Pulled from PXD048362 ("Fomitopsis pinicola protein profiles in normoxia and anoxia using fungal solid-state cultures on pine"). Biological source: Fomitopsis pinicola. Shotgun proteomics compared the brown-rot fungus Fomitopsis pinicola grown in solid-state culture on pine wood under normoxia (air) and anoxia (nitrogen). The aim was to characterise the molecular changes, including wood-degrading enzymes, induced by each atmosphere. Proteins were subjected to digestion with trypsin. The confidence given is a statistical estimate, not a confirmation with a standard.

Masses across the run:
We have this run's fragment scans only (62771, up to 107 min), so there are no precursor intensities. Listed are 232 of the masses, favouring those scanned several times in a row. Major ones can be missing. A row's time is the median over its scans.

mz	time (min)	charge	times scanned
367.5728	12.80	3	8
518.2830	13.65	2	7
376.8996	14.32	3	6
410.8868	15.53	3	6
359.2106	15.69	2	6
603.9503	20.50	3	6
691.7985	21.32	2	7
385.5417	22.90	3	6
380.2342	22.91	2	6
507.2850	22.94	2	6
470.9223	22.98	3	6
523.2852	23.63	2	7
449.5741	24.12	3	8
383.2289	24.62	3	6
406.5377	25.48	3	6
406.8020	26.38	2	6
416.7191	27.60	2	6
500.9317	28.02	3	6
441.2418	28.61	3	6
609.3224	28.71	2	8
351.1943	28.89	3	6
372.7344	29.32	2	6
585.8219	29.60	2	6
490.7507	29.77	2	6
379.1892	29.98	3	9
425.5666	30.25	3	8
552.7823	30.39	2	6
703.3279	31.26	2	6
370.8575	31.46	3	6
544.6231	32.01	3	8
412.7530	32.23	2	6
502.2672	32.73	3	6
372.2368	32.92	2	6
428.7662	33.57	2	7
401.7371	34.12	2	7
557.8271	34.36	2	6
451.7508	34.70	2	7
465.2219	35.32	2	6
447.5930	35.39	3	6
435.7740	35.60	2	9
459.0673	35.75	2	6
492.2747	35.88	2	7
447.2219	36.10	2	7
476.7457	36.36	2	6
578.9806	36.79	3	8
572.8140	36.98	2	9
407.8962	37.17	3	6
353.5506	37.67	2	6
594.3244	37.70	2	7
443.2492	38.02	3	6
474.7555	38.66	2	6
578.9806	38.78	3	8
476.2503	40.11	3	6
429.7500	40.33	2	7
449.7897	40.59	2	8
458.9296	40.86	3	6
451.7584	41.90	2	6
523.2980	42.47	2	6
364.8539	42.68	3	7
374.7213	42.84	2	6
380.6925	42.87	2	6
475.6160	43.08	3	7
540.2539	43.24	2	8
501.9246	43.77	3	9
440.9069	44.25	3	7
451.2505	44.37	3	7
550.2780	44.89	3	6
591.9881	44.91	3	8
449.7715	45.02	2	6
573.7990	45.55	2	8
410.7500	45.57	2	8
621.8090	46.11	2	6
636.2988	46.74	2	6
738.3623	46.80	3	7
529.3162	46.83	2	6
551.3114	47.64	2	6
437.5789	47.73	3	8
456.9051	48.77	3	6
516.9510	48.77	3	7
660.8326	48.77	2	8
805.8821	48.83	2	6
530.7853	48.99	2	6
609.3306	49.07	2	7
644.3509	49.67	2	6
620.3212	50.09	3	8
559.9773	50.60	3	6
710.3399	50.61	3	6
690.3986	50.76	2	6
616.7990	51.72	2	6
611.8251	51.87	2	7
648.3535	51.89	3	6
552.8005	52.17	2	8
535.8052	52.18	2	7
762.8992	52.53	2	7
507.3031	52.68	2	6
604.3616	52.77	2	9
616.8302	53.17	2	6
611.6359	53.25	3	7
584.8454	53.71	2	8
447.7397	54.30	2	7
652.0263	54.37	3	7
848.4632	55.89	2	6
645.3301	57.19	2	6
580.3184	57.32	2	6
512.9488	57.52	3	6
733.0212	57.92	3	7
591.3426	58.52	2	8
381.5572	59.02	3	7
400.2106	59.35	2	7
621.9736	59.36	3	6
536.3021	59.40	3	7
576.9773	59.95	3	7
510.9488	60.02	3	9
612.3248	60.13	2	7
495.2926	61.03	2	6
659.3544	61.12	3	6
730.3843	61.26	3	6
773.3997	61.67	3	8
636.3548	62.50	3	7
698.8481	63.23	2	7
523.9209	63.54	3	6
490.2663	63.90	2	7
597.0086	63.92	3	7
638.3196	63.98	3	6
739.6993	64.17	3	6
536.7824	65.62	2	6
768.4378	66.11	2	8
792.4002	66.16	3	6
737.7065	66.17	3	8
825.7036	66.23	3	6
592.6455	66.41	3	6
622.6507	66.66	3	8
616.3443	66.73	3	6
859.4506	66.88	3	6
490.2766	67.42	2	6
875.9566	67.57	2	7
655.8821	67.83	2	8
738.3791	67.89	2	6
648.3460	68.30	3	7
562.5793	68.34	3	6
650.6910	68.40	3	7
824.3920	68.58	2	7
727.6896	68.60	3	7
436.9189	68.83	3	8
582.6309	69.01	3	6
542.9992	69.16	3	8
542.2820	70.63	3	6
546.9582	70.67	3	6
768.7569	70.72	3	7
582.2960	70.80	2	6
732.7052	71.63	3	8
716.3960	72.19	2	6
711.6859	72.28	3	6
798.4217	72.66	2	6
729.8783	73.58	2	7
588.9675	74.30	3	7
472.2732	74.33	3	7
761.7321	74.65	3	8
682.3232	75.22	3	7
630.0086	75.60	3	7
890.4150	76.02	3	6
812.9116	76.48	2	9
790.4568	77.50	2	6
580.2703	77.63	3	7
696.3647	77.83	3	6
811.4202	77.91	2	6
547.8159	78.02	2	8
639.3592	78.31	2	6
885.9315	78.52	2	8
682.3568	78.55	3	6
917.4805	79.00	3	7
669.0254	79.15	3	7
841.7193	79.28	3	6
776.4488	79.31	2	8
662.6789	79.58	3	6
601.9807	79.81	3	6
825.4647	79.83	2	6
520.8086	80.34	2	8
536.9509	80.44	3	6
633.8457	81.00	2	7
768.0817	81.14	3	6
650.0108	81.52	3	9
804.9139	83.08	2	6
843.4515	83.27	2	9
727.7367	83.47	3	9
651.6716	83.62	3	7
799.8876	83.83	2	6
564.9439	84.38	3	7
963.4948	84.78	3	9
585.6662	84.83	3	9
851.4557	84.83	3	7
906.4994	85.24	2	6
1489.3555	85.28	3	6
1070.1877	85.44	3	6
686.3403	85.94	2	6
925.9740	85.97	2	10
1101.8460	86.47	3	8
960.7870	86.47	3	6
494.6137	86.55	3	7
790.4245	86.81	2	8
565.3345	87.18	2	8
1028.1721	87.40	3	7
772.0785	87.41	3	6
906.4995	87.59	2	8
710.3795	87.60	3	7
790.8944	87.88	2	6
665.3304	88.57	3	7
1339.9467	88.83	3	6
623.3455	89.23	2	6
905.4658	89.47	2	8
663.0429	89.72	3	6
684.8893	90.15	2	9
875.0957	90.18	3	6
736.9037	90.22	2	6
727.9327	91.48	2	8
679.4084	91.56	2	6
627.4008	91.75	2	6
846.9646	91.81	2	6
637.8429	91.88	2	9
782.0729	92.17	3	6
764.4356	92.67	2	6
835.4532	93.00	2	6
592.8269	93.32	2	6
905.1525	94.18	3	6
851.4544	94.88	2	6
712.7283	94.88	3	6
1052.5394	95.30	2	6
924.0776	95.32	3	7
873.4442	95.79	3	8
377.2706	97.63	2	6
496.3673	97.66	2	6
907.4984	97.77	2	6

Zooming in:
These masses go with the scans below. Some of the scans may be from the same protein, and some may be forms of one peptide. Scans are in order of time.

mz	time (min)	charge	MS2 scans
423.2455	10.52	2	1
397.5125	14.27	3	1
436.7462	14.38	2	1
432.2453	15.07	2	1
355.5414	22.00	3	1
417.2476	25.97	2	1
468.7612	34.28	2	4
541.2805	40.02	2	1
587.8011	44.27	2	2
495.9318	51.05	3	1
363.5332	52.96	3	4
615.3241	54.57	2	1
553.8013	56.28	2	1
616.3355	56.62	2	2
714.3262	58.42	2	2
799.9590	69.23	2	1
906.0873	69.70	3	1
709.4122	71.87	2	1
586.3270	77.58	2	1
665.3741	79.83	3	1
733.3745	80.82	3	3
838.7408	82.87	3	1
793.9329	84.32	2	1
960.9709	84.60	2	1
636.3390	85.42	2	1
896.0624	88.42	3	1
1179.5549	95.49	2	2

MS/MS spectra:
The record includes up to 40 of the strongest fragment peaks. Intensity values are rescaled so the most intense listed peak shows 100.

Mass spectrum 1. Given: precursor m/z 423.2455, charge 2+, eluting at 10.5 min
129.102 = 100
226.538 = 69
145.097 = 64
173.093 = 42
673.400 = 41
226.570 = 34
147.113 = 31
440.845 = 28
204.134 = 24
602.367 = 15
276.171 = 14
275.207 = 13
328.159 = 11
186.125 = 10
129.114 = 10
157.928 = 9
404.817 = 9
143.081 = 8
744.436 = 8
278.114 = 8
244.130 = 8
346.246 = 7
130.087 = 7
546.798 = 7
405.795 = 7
Possible sequences:
1. TAAANAAKK	high, 99%
Annotation: 129.102 y1-H2O+ | 145.097 a2+ | 173.093 b2+ | 673.400 y7+ | 147.113 y1+ | 602.367 y6+ | 275.207 y2+ | 143.081 internal AA | 744.436 y8+ | 244.130 b3+ | 346.246 y3+ | 130.087 y1-NH3+

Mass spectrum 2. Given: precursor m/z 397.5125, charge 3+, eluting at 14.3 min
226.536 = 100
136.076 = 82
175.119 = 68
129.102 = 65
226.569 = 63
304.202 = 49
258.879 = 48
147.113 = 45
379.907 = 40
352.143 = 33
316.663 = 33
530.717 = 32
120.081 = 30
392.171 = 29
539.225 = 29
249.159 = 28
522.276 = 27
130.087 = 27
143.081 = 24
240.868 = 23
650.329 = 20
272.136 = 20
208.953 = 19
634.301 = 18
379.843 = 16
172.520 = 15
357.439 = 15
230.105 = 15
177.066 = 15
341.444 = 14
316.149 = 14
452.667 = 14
Possible sequences: not identified

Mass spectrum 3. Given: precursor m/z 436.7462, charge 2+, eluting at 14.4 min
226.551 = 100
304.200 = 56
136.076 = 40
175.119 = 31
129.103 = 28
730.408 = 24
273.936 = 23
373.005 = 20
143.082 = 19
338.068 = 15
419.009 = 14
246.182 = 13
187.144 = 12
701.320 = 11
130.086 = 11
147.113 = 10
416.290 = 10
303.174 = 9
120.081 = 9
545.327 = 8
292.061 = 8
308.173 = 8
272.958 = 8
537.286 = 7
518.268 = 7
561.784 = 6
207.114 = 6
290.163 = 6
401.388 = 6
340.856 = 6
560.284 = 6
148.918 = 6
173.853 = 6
Possible sequences:
1. AAGQEGIVK	fairly high, 90%
Annotation: 129.103 y1-H2O+ | 730.408 y7+ | 143.082 b2+ | 246.182 y2+ | 130.086 y1-NH3+ | 147.113 y1+ | 416.290 y4+ | 545.327 y5+

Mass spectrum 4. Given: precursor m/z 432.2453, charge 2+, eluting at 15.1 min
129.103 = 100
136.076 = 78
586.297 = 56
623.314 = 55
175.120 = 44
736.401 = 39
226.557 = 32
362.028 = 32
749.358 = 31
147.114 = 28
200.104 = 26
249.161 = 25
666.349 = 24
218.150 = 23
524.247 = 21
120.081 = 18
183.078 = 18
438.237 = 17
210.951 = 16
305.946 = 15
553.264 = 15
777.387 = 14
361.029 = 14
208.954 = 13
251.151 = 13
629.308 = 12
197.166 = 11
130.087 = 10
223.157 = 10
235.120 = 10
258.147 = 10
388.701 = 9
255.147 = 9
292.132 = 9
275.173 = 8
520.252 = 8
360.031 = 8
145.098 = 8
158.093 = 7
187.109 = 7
Possible sequences: not identified

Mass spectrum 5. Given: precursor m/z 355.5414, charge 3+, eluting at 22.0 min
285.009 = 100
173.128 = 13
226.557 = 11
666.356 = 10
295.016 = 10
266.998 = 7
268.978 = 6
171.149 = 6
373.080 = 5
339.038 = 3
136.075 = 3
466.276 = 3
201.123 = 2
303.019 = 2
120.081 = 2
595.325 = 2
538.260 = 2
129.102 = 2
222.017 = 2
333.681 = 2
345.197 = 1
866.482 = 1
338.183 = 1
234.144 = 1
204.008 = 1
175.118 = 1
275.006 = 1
Possible sequences:
1. VVSIAEYRK	fairly high, 90%
Annotation: 666.356 y5+ | 171.149 a2+ | 136.075 immonium Y | 466.276 y3+ | 129.102 y1-H2O+ | 333.681 y5++

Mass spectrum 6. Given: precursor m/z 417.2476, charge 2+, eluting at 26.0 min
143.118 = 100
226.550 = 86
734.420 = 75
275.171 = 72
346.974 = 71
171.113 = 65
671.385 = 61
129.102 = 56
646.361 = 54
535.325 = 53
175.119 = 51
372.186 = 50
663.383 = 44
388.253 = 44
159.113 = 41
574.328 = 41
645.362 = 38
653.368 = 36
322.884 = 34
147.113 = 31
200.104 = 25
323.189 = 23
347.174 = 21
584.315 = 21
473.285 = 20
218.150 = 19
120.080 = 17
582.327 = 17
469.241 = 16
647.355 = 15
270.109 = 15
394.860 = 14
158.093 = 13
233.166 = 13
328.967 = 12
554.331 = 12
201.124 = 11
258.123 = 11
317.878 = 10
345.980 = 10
Possible sequences:
1. VAQFIGAK	high, 99%
Annotation: 143.118 a2+ | 734.420 y7+ | 275.171 y3+ | 171.113 b2+ | 129.102 y1-H2O+ | 646.361 y6-NH3+ | 535.325 y5+ | 663.383 y6+ | 388.253 y4+ | 147.113 y1+ | 200.104 internal AQ | 347.174 internal AQF | 218.150 y2+ | 120.080 immonium F | 201.124 y2-NH3+
Likely interfering peptide: KADGPLPTANIR (3+, m/z 418.24): 175.119 y1+ | 372.186 b4+ | 469.241 b5+ | 473.285 y4+ | 574.328 y5+ | 582.327 b6+ | 671.385 y6+

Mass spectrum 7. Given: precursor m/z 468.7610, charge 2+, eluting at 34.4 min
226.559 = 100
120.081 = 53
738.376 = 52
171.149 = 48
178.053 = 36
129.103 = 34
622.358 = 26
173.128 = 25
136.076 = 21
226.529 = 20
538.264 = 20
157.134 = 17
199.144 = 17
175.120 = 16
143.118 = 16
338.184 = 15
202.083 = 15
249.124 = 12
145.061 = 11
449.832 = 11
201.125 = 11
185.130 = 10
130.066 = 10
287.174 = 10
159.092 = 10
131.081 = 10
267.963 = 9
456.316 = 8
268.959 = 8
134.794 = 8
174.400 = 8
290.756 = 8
Possible sequences:
1. VVSIAEYR	fairly high, 95%
Annotation: 738.376 y6+ | 171.149 a2+ | 136.076 immonium Y | 538.264 y4+ | 199.144 b2+ | 175.120 y1+ | 338.184 y2+

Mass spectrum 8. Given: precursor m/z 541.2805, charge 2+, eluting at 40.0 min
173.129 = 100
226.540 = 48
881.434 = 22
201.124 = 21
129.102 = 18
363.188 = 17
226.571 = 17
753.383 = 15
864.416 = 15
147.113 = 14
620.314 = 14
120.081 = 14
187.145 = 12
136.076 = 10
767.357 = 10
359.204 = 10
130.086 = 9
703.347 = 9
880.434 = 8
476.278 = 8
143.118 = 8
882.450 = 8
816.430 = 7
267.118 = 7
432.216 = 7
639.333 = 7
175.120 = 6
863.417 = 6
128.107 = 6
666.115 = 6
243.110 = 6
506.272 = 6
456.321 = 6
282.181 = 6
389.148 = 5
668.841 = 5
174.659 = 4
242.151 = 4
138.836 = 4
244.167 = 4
Possible sequences:
1. SLQNYLSEK	high, 99%
Annotation: 173.129 a2+ | 881.434 y7+ | 201.124 b2+ | 129.102 y1-H2O+ | 363.188 y3+ | 753.383 y6+ | 864.416 y7-NH3+ | 147.113 y1+ | 136.076 immonium Y | 130.086 y1-NH3+ | 476.278 y4+ | 432.216 y7-H2O++ | 639.333 y5+ | 863.417 y7-H2O+ | 243.110 internal QN | 242.151 internal LQ

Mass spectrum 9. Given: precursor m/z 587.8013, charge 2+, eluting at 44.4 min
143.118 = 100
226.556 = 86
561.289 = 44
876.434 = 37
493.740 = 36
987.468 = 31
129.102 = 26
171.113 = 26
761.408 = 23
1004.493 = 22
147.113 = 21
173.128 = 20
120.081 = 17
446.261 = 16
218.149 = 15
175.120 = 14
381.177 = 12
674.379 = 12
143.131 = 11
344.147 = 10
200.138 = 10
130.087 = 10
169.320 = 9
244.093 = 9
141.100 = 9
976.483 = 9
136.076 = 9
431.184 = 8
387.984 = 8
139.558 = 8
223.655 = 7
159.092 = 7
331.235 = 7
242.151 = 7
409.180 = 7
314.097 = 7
Possible sequences:
1. AVQDSIDDLAK	high, 99%
Annotation: 143.118 a2+ | 561.289 y5+ | 876.434 y8+ | 493.740 y9-H2O++ | 987.468 y9-NH3+ | 129.102 y1-H2O+ | 171.113 b2+ | 761.408 y7+ | 1004.493 y9+ | 147.113 y1+ | 446.261 y4+ | 218.149 y2+ | 674.379 y6+ | 344.147 internal IDD | 200.138 y2-H2O+ | 130.087 y1-NH3+ | 244.093 internal QD | 331.235 y3+

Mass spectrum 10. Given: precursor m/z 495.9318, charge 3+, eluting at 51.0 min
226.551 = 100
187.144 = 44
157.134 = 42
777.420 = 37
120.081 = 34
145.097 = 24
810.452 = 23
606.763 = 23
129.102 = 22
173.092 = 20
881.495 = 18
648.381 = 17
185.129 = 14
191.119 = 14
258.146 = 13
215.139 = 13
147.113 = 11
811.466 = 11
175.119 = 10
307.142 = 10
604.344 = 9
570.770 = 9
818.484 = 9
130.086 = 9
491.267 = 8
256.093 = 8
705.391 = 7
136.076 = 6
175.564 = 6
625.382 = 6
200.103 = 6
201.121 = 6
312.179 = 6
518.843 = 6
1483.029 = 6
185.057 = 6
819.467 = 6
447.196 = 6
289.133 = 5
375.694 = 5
Possible sequences:
1. ALDSAFAGGATVLHR	fairly high, 90%
Annotation: 157.134 a2+ | 120.081 immonium F | 810.452 y8+ | 881.495 y9+ | 185.129 b2+ | 175.119 y1+ | 625.382 y5+ | 312.179 y2+

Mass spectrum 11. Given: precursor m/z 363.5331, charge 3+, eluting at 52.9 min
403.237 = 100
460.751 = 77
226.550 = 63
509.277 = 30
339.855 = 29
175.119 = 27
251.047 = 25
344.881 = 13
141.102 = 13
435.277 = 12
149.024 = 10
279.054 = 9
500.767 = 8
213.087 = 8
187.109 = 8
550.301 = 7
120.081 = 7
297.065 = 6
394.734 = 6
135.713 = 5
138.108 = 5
Possible sequences:
1. APDVRDFLR	high, 99%
Annotation: 403.237 y6++ | 460.751 y7++ | 509.277 y8++ | 339.855 y8+++ | 175.119 y1+ | 141.102 a2+ | 500.767 y8-NH3++ | 213.087 internal PD | 550.301 y4+ | 120.081 immonium F

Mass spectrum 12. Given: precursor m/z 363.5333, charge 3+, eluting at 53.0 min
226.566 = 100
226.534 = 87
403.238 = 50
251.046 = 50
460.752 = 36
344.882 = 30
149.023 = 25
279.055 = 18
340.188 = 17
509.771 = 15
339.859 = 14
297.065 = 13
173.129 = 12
Possible sequences:
1. APDVRDFLR	fairly high, 90%
Annotation: 403.238 y6++ | 460.752 y7++

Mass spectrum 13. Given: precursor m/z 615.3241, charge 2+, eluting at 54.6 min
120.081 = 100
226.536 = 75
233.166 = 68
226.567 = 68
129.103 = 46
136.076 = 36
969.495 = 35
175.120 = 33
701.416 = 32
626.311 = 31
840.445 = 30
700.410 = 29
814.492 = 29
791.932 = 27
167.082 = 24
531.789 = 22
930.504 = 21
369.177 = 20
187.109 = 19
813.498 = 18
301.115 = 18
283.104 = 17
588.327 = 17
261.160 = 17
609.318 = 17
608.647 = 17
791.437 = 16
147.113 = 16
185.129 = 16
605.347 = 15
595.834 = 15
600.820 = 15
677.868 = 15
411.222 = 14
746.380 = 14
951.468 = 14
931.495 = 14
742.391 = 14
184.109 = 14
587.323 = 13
Possible sequences:
1. LFETLSQTYK	high, 99%
Annotation: 120.081 immonium F | 233.166 a2+ | 129.103 y1-H2O+ | 136.076 immonium Y | 969.495 y8+ | 626.311 y5+ | 840.445 y7+ | 261.160 b2+ | 147.113 y1+ | 411.222 y3+ | 951.468 y8-H2O+
Likely interfering peptide: QGDILLNAVQR (2+, m/z 613.85): 175.120 y1+ | 301.115 b3+ | 587.323 y5+ | 700.410 y6+ | 813.498 y7+

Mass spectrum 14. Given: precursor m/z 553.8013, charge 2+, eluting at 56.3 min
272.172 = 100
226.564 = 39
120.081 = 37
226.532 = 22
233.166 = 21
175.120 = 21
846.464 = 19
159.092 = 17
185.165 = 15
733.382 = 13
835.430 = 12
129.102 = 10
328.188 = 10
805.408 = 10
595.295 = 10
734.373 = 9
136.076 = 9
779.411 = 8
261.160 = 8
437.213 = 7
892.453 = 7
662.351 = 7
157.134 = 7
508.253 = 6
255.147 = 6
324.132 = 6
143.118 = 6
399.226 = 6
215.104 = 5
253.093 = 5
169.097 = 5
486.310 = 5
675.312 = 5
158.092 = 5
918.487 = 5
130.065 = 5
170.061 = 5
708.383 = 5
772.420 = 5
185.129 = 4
Possible sequences:
1. VDLALAHDPR	high, 99%
Annotation: 272.172 y2+ | 175.120 y1+ | 835.430 b8+ | 328.188 b3+ | 595.295 y5+ | 779.411 y7+ | 437.213 internal LAHD | 255.147 y2-NH3+ | 324.132 internal AHD | 399.226 b4+ | 215.104 b2+ | 158.092 y1-NH3+ | 708.383 y6+

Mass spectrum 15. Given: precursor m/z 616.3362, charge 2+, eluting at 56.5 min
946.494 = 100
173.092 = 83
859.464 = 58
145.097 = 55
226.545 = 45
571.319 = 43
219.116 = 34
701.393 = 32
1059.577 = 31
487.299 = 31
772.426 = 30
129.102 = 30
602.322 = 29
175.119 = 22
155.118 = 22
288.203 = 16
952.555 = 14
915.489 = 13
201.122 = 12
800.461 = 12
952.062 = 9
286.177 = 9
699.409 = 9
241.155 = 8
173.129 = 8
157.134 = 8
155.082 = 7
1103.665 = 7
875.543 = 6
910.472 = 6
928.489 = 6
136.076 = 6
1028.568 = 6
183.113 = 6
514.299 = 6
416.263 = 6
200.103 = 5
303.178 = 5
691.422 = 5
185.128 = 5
Possible sequences:
1. TALSSAVDALQR	high, 99%
Annotation: 946.494 y9+ | 173.092 b2+ | 859.464 y8+ | 145.097 a2+ | 701.393 y6+ | 1059.577 y10+ | 487.299 y4+ | 772.426 y7+ | 602.322 y5+ | 175.119 y1+ | 201.122 internal LS | 286.177 b3+ | 173.129 internal LS-CO | 157.134 internal AL-CO | 155.082 b2-H2O+ | 928.489 y9-H2O+ | 183.113 internal LS-H2O | 416.263 y3+ | 303.178 y2+ | 185.128 internal AL

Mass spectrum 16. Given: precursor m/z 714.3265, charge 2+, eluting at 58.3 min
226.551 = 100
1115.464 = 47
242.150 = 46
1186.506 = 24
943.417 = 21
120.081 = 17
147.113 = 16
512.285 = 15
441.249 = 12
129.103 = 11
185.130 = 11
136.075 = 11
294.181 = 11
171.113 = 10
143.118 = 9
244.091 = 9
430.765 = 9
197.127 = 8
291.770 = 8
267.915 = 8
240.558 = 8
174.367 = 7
Possible sequences:
1. AGLAGDSNDDAFFK	high, 99%
Annotation: 1115.464 y10+ | 242.150 b3+ | 1186.506 y11+ | 943.417 y8+ | 120.081 immonium F | 147.113 y1+ | 512.285 y4+ | 441.249 y3+ | 129.103 y1-H2O+ | 185.130 internal LA | 294.181 y2+ | 171.113 internal GL | 143.118 internal GL-CO | 244.091 internal AGD

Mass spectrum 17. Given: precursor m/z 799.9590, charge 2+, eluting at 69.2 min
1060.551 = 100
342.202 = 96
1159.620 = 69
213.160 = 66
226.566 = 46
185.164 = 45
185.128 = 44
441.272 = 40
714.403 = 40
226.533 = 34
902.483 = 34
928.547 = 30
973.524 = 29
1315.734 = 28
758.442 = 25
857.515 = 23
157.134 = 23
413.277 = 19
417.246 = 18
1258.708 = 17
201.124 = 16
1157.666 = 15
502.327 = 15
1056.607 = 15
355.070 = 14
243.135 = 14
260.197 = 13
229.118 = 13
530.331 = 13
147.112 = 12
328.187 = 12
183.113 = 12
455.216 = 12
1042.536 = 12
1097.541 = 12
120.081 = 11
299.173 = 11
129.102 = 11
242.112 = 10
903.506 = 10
Possible sequences:
1. ALVGTTQAVDIIGGGVK	high, 99%
Annotation: 185.128 b2+ | 928.547 y10+ | 1315.734 y14+ | 758.442 y8+ | 857.515 y9+ | 157.134 a2+ | 417.246 y5+ | 1258.708 y13+ | 1157.666 y12+ | 1056.607 y11+ | 530.331 y6+ | 147.112 y1+ | 328.187 internal VDI | 299.173 internal QAV | 129.102 y1-H2O+
Likely interfering peptide: VLEVVSATSPDIELK (2+, m/z 800.45): 213.160 b2+ | 260.197 y2+ | 342.202 b3+ | 441.272 b4+ | 502.327 y4+ | 714.403 y6+ | 902.483 y8+ | 973.524 y9+ | 1060.551 y10+ | 1159.620 y11+

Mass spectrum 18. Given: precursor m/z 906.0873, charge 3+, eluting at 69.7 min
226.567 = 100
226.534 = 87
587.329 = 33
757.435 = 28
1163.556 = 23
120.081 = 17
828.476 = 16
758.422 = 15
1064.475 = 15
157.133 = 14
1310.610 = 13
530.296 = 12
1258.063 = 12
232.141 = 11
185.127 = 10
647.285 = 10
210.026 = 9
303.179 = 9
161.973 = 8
Possible sequences:
1. ALADYRENMVFSDNDM(ox)AGIGNIAGR	fairly high, 90%
Annotation: 587.329 y6+ | 757.435 y8+ | 1163.556 b10+ | 120.081 immonium F | 828.476 y9+ | 1064.475 b9+ | 157.133 a2+ | 1310.610 b11+ | 530.296 y5+ | 1258.063 y23-NH3++ | 232.141 y2+ | 185.127 b2+ | 303.179 y3+

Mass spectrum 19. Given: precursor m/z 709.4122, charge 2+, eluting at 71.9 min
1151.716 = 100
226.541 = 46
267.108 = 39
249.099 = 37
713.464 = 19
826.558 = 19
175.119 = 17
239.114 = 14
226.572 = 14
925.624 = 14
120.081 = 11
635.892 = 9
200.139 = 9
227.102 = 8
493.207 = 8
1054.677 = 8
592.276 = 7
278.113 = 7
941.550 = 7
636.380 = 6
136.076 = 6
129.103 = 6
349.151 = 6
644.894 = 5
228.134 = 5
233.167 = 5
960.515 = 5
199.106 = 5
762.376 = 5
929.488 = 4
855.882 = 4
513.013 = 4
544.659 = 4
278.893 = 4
Possible sequences:
1. (ac)-SHPEVLGVVVLAR	high, 99%
Annotation: 1151.716 y11+ | 267.108 b2+ | 249.099 b2-H2O+ | 713.464 y7+ | 826.558 y8+ | 175.119 y1+ | 239.114 a2+ | 925.624 y9+ | 635.892 y12-H2O++ | 227.102 internal PE | 493.207 b4+ | 1054.677 y10+ | 592.276 b5+ | 636.380 y12-NH3++ | 644.894 y12++ | 960.515 b9+ | 199.106 internal PE-CO | 762.376 b7+

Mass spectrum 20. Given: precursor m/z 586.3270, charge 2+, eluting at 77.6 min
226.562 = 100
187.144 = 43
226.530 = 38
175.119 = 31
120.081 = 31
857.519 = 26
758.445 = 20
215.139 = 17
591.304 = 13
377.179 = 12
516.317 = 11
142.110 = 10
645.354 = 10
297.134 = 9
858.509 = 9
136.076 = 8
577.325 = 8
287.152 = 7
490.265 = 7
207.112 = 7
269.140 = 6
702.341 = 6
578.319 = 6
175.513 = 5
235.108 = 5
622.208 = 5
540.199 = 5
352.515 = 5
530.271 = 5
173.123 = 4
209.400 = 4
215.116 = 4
Possible sequences:
1. QWVLEEVIR	high, 99%
Annotation: 175.119 y1+ | 857.519 y7+ | 758.445 y6+ | 516.317 y4+ | 645.354 y5+ | 297.134 b2-H2O+ | 577.325 p-H2O++ | 287.152 a2+

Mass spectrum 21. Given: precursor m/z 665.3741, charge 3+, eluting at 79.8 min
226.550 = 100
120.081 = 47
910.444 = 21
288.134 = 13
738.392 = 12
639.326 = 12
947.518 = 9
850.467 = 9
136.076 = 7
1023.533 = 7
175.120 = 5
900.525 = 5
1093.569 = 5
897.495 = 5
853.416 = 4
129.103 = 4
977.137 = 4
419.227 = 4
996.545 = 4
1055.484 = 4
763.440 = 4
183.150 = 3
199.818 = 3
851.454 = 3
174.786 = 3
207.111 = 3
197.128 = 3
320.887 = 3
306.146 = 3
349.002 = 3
Possible sequences:
1. SLSFRPLVFPSSSSITLR	fairly high, 90%
Annotation: 120.081 immonium F | 738.392 b14-NH3++ | 947.518 y9+ | 850.467 y8+ | 175.120 y1+ | 900.525 b8+ | 897.495 y16++ | 763.440 y7+
Likely interfering peptide: ASFLGDVPFYGR (2+, m/z 664.84): 306.146 b3+ | 419.227 b4+ | 639.326 y5+ | 910.444 y8+ | 1023.533 y9+

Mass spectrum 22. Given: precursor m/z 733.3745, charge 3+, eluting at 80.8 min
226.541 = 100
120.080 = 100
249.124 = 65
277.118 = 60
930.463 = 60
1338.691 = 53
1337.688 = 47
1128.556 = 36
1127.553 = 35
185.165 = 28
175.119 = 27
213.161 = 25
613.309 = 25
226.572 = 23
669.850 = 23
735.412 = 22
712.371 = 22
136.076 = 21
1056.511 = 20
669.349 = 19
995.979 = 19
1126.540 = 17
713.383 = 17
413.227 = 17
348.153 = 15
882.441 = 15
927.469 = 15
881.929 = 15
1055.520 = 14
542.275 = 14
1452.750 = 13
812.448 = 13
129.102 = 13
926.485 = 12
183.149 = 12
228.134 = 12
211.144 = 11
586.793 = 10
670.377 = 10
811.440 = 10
Possible sequences:
1. SLTLDTDLTQHLWDFVHR selected as M+1	very low, 15%
2. GIALEEVELEEADNRQRAR	very low, 15%
Annotation, assuming the first: 120.080 immonium F | 1338.691 b12+ | 175.119 y1+ | 613.309 b11++ | 669.850 b12++

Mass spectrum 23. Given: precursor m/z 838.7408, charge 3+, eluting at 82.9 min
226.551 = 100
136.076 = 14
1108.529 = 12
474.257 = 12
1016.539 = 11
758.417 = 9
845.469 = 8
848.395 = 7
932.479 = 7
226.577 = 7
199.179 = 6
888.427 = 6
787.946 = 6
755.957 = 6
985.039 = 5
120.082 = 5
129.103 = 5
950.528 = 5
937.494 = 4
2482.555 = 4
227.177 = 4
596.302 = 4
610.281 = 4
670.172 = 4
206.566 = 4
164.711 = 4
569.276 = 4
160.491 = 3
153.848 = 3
Possible sequences:
1. RQFDSVDPYYELLEADVPTEK	low, 60%
Annotation: 136.076 immonium Y | 474.257 y4+ | 848.395 b7+ | 888.427 y8+ | 120.082 immonium F | 129.103 y1-H2O+

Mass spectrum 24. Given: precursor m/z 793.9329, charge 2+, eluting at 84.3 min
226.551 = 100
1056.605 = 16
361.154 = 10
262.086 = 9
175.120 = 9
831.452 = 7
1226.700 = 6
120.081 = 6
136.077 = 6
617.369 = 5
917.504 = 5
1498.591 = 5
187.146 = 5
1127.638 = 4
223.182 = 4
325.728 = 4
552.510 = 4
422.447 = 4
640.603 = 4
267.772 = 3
Possible sequences:
1. M(ox)NVVAPSLTALLGER	fairly high, 90%
Annotation: 1056.605 y10+ | 361.154 b3+ | 262.086 b2+ | 175.120 y1+ | 1127.638 y11+

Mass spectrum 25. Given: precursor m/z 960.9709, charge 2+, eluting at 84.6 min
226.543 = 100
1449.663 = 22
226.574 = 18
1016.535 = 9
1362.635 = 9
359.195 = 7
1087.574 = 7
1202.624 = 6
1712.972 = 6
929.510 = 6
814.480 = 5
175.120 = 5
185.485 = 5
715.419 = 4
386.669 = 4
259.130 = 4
Possible sequences:
1. STLGISC(cam)DASDVAQDLLR	high, 99%
Annotation: 1449.663 y13+ | 1016.535 y9+ | 1362.635 y12+ | 359.195 b4+ | 1087.574 y10+ | 1202.624 y11+ | 929.510 y8+ | 814.480 y7+ | 175.120 y1+ | 715.419 y6+

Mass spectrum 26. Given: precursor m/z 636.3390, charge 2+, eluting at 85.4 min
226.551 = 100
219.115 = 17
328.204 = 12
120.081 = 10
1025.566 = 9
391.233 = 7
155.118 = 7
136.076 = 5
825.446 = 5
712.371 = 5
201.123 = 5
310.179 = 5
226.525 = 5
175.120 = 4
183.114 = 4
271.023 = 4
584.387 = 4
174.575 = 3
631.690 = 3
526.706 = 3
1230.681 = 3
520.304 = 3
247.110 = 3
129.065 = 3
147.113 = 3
Possible sequences:
1. M(ox)VSLISFSPFK	high, 99%
Annotation: 219.115 a2+ | 120.081 immonium F | 1025.566 y9+ | 391.233 y3+ | 825.446 y7+ | 712.371 y6+ | 183.114 b2-CH4SO+ | 247.110 b2+ | 147.113 y1+

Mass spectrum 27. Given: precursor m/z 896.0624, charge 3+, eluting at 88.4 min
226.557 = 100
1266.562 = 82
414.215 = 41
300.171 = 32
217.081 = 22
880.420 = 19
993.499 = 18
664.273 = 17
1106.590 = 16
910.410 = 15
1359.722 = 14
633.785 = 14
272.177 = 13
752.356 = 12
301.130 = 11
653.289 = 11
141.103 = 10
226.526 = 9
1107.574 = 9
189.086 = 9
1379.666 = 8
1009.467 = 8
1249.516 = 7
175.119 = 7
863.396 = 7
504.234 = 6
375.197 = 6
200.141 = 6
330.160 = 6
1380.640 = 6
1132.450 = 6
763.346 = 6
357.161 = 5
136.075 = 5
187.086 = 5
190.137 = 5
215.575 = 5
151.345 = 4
Possible sequences: no reliable match
Some peaks fit a peptide that may have been co-isolated: LWNLPC(cam)VFVC(cam)ENNK (2+, m/z 896.93): 300.171 b2+ | 375.197 y3+ | 414.215 b3+ | 664.273 y5+ | 910.410 y7+ | 1266.562 y10+

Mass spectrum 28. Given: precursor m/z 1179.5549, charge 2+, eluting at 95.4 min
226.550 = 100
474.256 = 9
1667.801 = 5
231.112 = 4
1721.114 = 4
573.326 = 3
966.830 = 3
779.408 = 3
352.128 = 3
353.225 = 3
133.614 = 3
Possible sequences:
1. QFDSVDPYYELLEADVPTEK	low, 60%
Annotation: 474.256 y4+ | 573.326 y5+

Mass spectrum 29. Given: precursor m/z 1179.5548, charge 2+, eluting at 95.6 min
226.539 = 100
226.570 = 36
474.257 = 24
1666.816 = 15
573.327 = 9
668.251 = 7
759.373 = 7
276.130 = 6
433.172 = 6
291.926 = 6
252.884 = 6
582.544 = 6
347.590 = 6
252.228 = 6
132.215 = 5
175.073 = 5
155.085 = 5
Possible sequences:
1. QFDSVDPYYELLEADVPTEK	low, 60%
Annotation: 474.257 y4+ | 1666.816 y14+ | 573.327 y5+ | 276.130 b2+

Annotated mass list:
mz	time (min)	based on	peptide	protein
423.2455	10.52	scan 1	TAAANAAKK	J domain-containing protein (S8F5H5)
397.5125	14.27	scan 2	unknown	-
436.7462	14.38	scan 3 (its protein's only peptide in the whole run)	AAGQEGIVK	L-lactate dehydrogenase (cytochrome) (S8E3M8) (rests on one peptide)
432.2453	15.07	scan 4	unknown	-
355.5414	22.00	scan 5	VVSIAEYRK	Nucleolar protein 56 (S8G535)
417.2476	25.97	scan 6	VAQFIGAK	Nucleolar protein 56 (S8G535)
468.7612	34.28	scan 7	VVSIAEYR	Nucleolar protein 56 (S8G535)
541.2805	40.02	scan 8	SLQNYLSEK	Nucleolar protein 56 (S8G535)
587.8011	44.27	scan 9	AVQDSIDDLAK	Nucleolar protein 56 (S8G535)
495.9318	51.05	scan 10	ALDSAFAGGATVLHR	ATP-NAD kinase (S8DRS8)
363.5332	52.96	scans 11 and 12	APDVRDFLR	Phosphoglycerate mutase-like protein (S8DQI7)
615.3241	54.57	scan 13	LFETLSQTYK	Peptidase M20 dimerisation domain-containing protein (S8DM60)
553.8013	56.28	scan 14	VDLALAHDPR	J domain-containing protein (S8F5H5)
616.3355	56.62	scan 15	TALSSAVDALQR	Phosphoglycerate mutase-like protein (S8DQI7)
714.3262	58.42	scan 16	AGLAGDSNDDAFFK	J domain-containing protein (S8F5H5)
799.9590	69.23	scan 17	ALVGTTQAVDIIGGGVK	Peptidase M20 dimerisation domain-containing protein (S8DM60)
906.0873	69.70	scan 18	ALADYRENMVFSDNDM(ox)AGIGNIAGR	Phosphoglycerate mutase-like protein (S8DQI7)
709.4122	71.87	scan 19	(ac)-SHPEVLGVVVLAR	Phosphoglycerate mutase-like protein (S8DQI7)
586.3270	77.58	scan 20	QWVLEEVIR	Selenoprotein O (S8G626)
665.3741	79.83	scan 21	SLSFRPLVFPSSSSITLR	ATP-NAD kinase (S8DRS8)
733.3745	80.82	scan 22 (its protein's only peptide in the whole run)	SLTLDTDLTQHLWDFVHR selected as M+1 (only a guess)	E3 ubiquitin-protein ligase listerin (S8F8J1), if the peptide is right (rests on one peptide)
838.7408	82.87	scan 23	RQFDSVDPYYELLEADVPTEK (uncertain)	J domain-containing protein (S8F5H5), if the peptide is right
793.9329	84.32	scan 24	M(ox)NVVAPSLTALLGER	Nucleolar protein 56 (S8G535)
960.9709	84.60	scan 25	STLGISC(cam)DASDVAQDLLR	Nucleolar protein 56 (S8G535)
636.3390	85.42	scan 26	M(ox)VSLISFSPFK	Nucleolar protein 56 (S8G535)
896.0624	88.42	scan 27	unknown	-
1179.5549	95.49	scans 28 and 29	QFDSVDPYYELLEADVPTEK (uncertain)	J domain-containing protein (S8F5H5), if the peptide is right

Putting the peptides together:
- Scans 1, 14 and 16: 3 peptides of J domain-containing protein (FOMPIDRAFT_1033464, S8F5H5, Fomitopsis schrenkii). These scans cover residues 143-156, 296-305 and 367-375 of its 390 residues. Scans 23, 28 and 29 may belong here too.
- Scans 5, 6, 7, 8, 9, 24, 25 and 26: 8 peptides of Nucleolar protein 56 (FOMPIDRAFT_1027507, S8G535, Fomitopsis schrenkii). These scans cover residues 31-41, 45-55, 108-125, 215-222 and 274-306 of its 531 residues.
- Scans 10 and 21: 2 peptides of ATP-NAD kinase (FOMPIDRAFT_1038975, S8DRS8, Fomitopsis schrenkii). These scans cover residues 162-176 and 270-287 of its 376 residues.
- Scans 11, 12, 15, 18 and 19: 4 peptides of Phosphoglycerate mutase-like protein (FOMPIDRAFT_1133438, S8DQI7, Fomitopsis schrenkii). These scans cover residues 2-14, 221-257 and 312-320 of its 435 residues.
- Scans 13 and 17: 2 peptides of Peptidase M20 dimerisation domain-containing protein (FOMPIDRAFT_1063152, S8DM60, Fomitopsis schrenkii). These scans cover residues 83-92 and 393-409 of its 589 residues.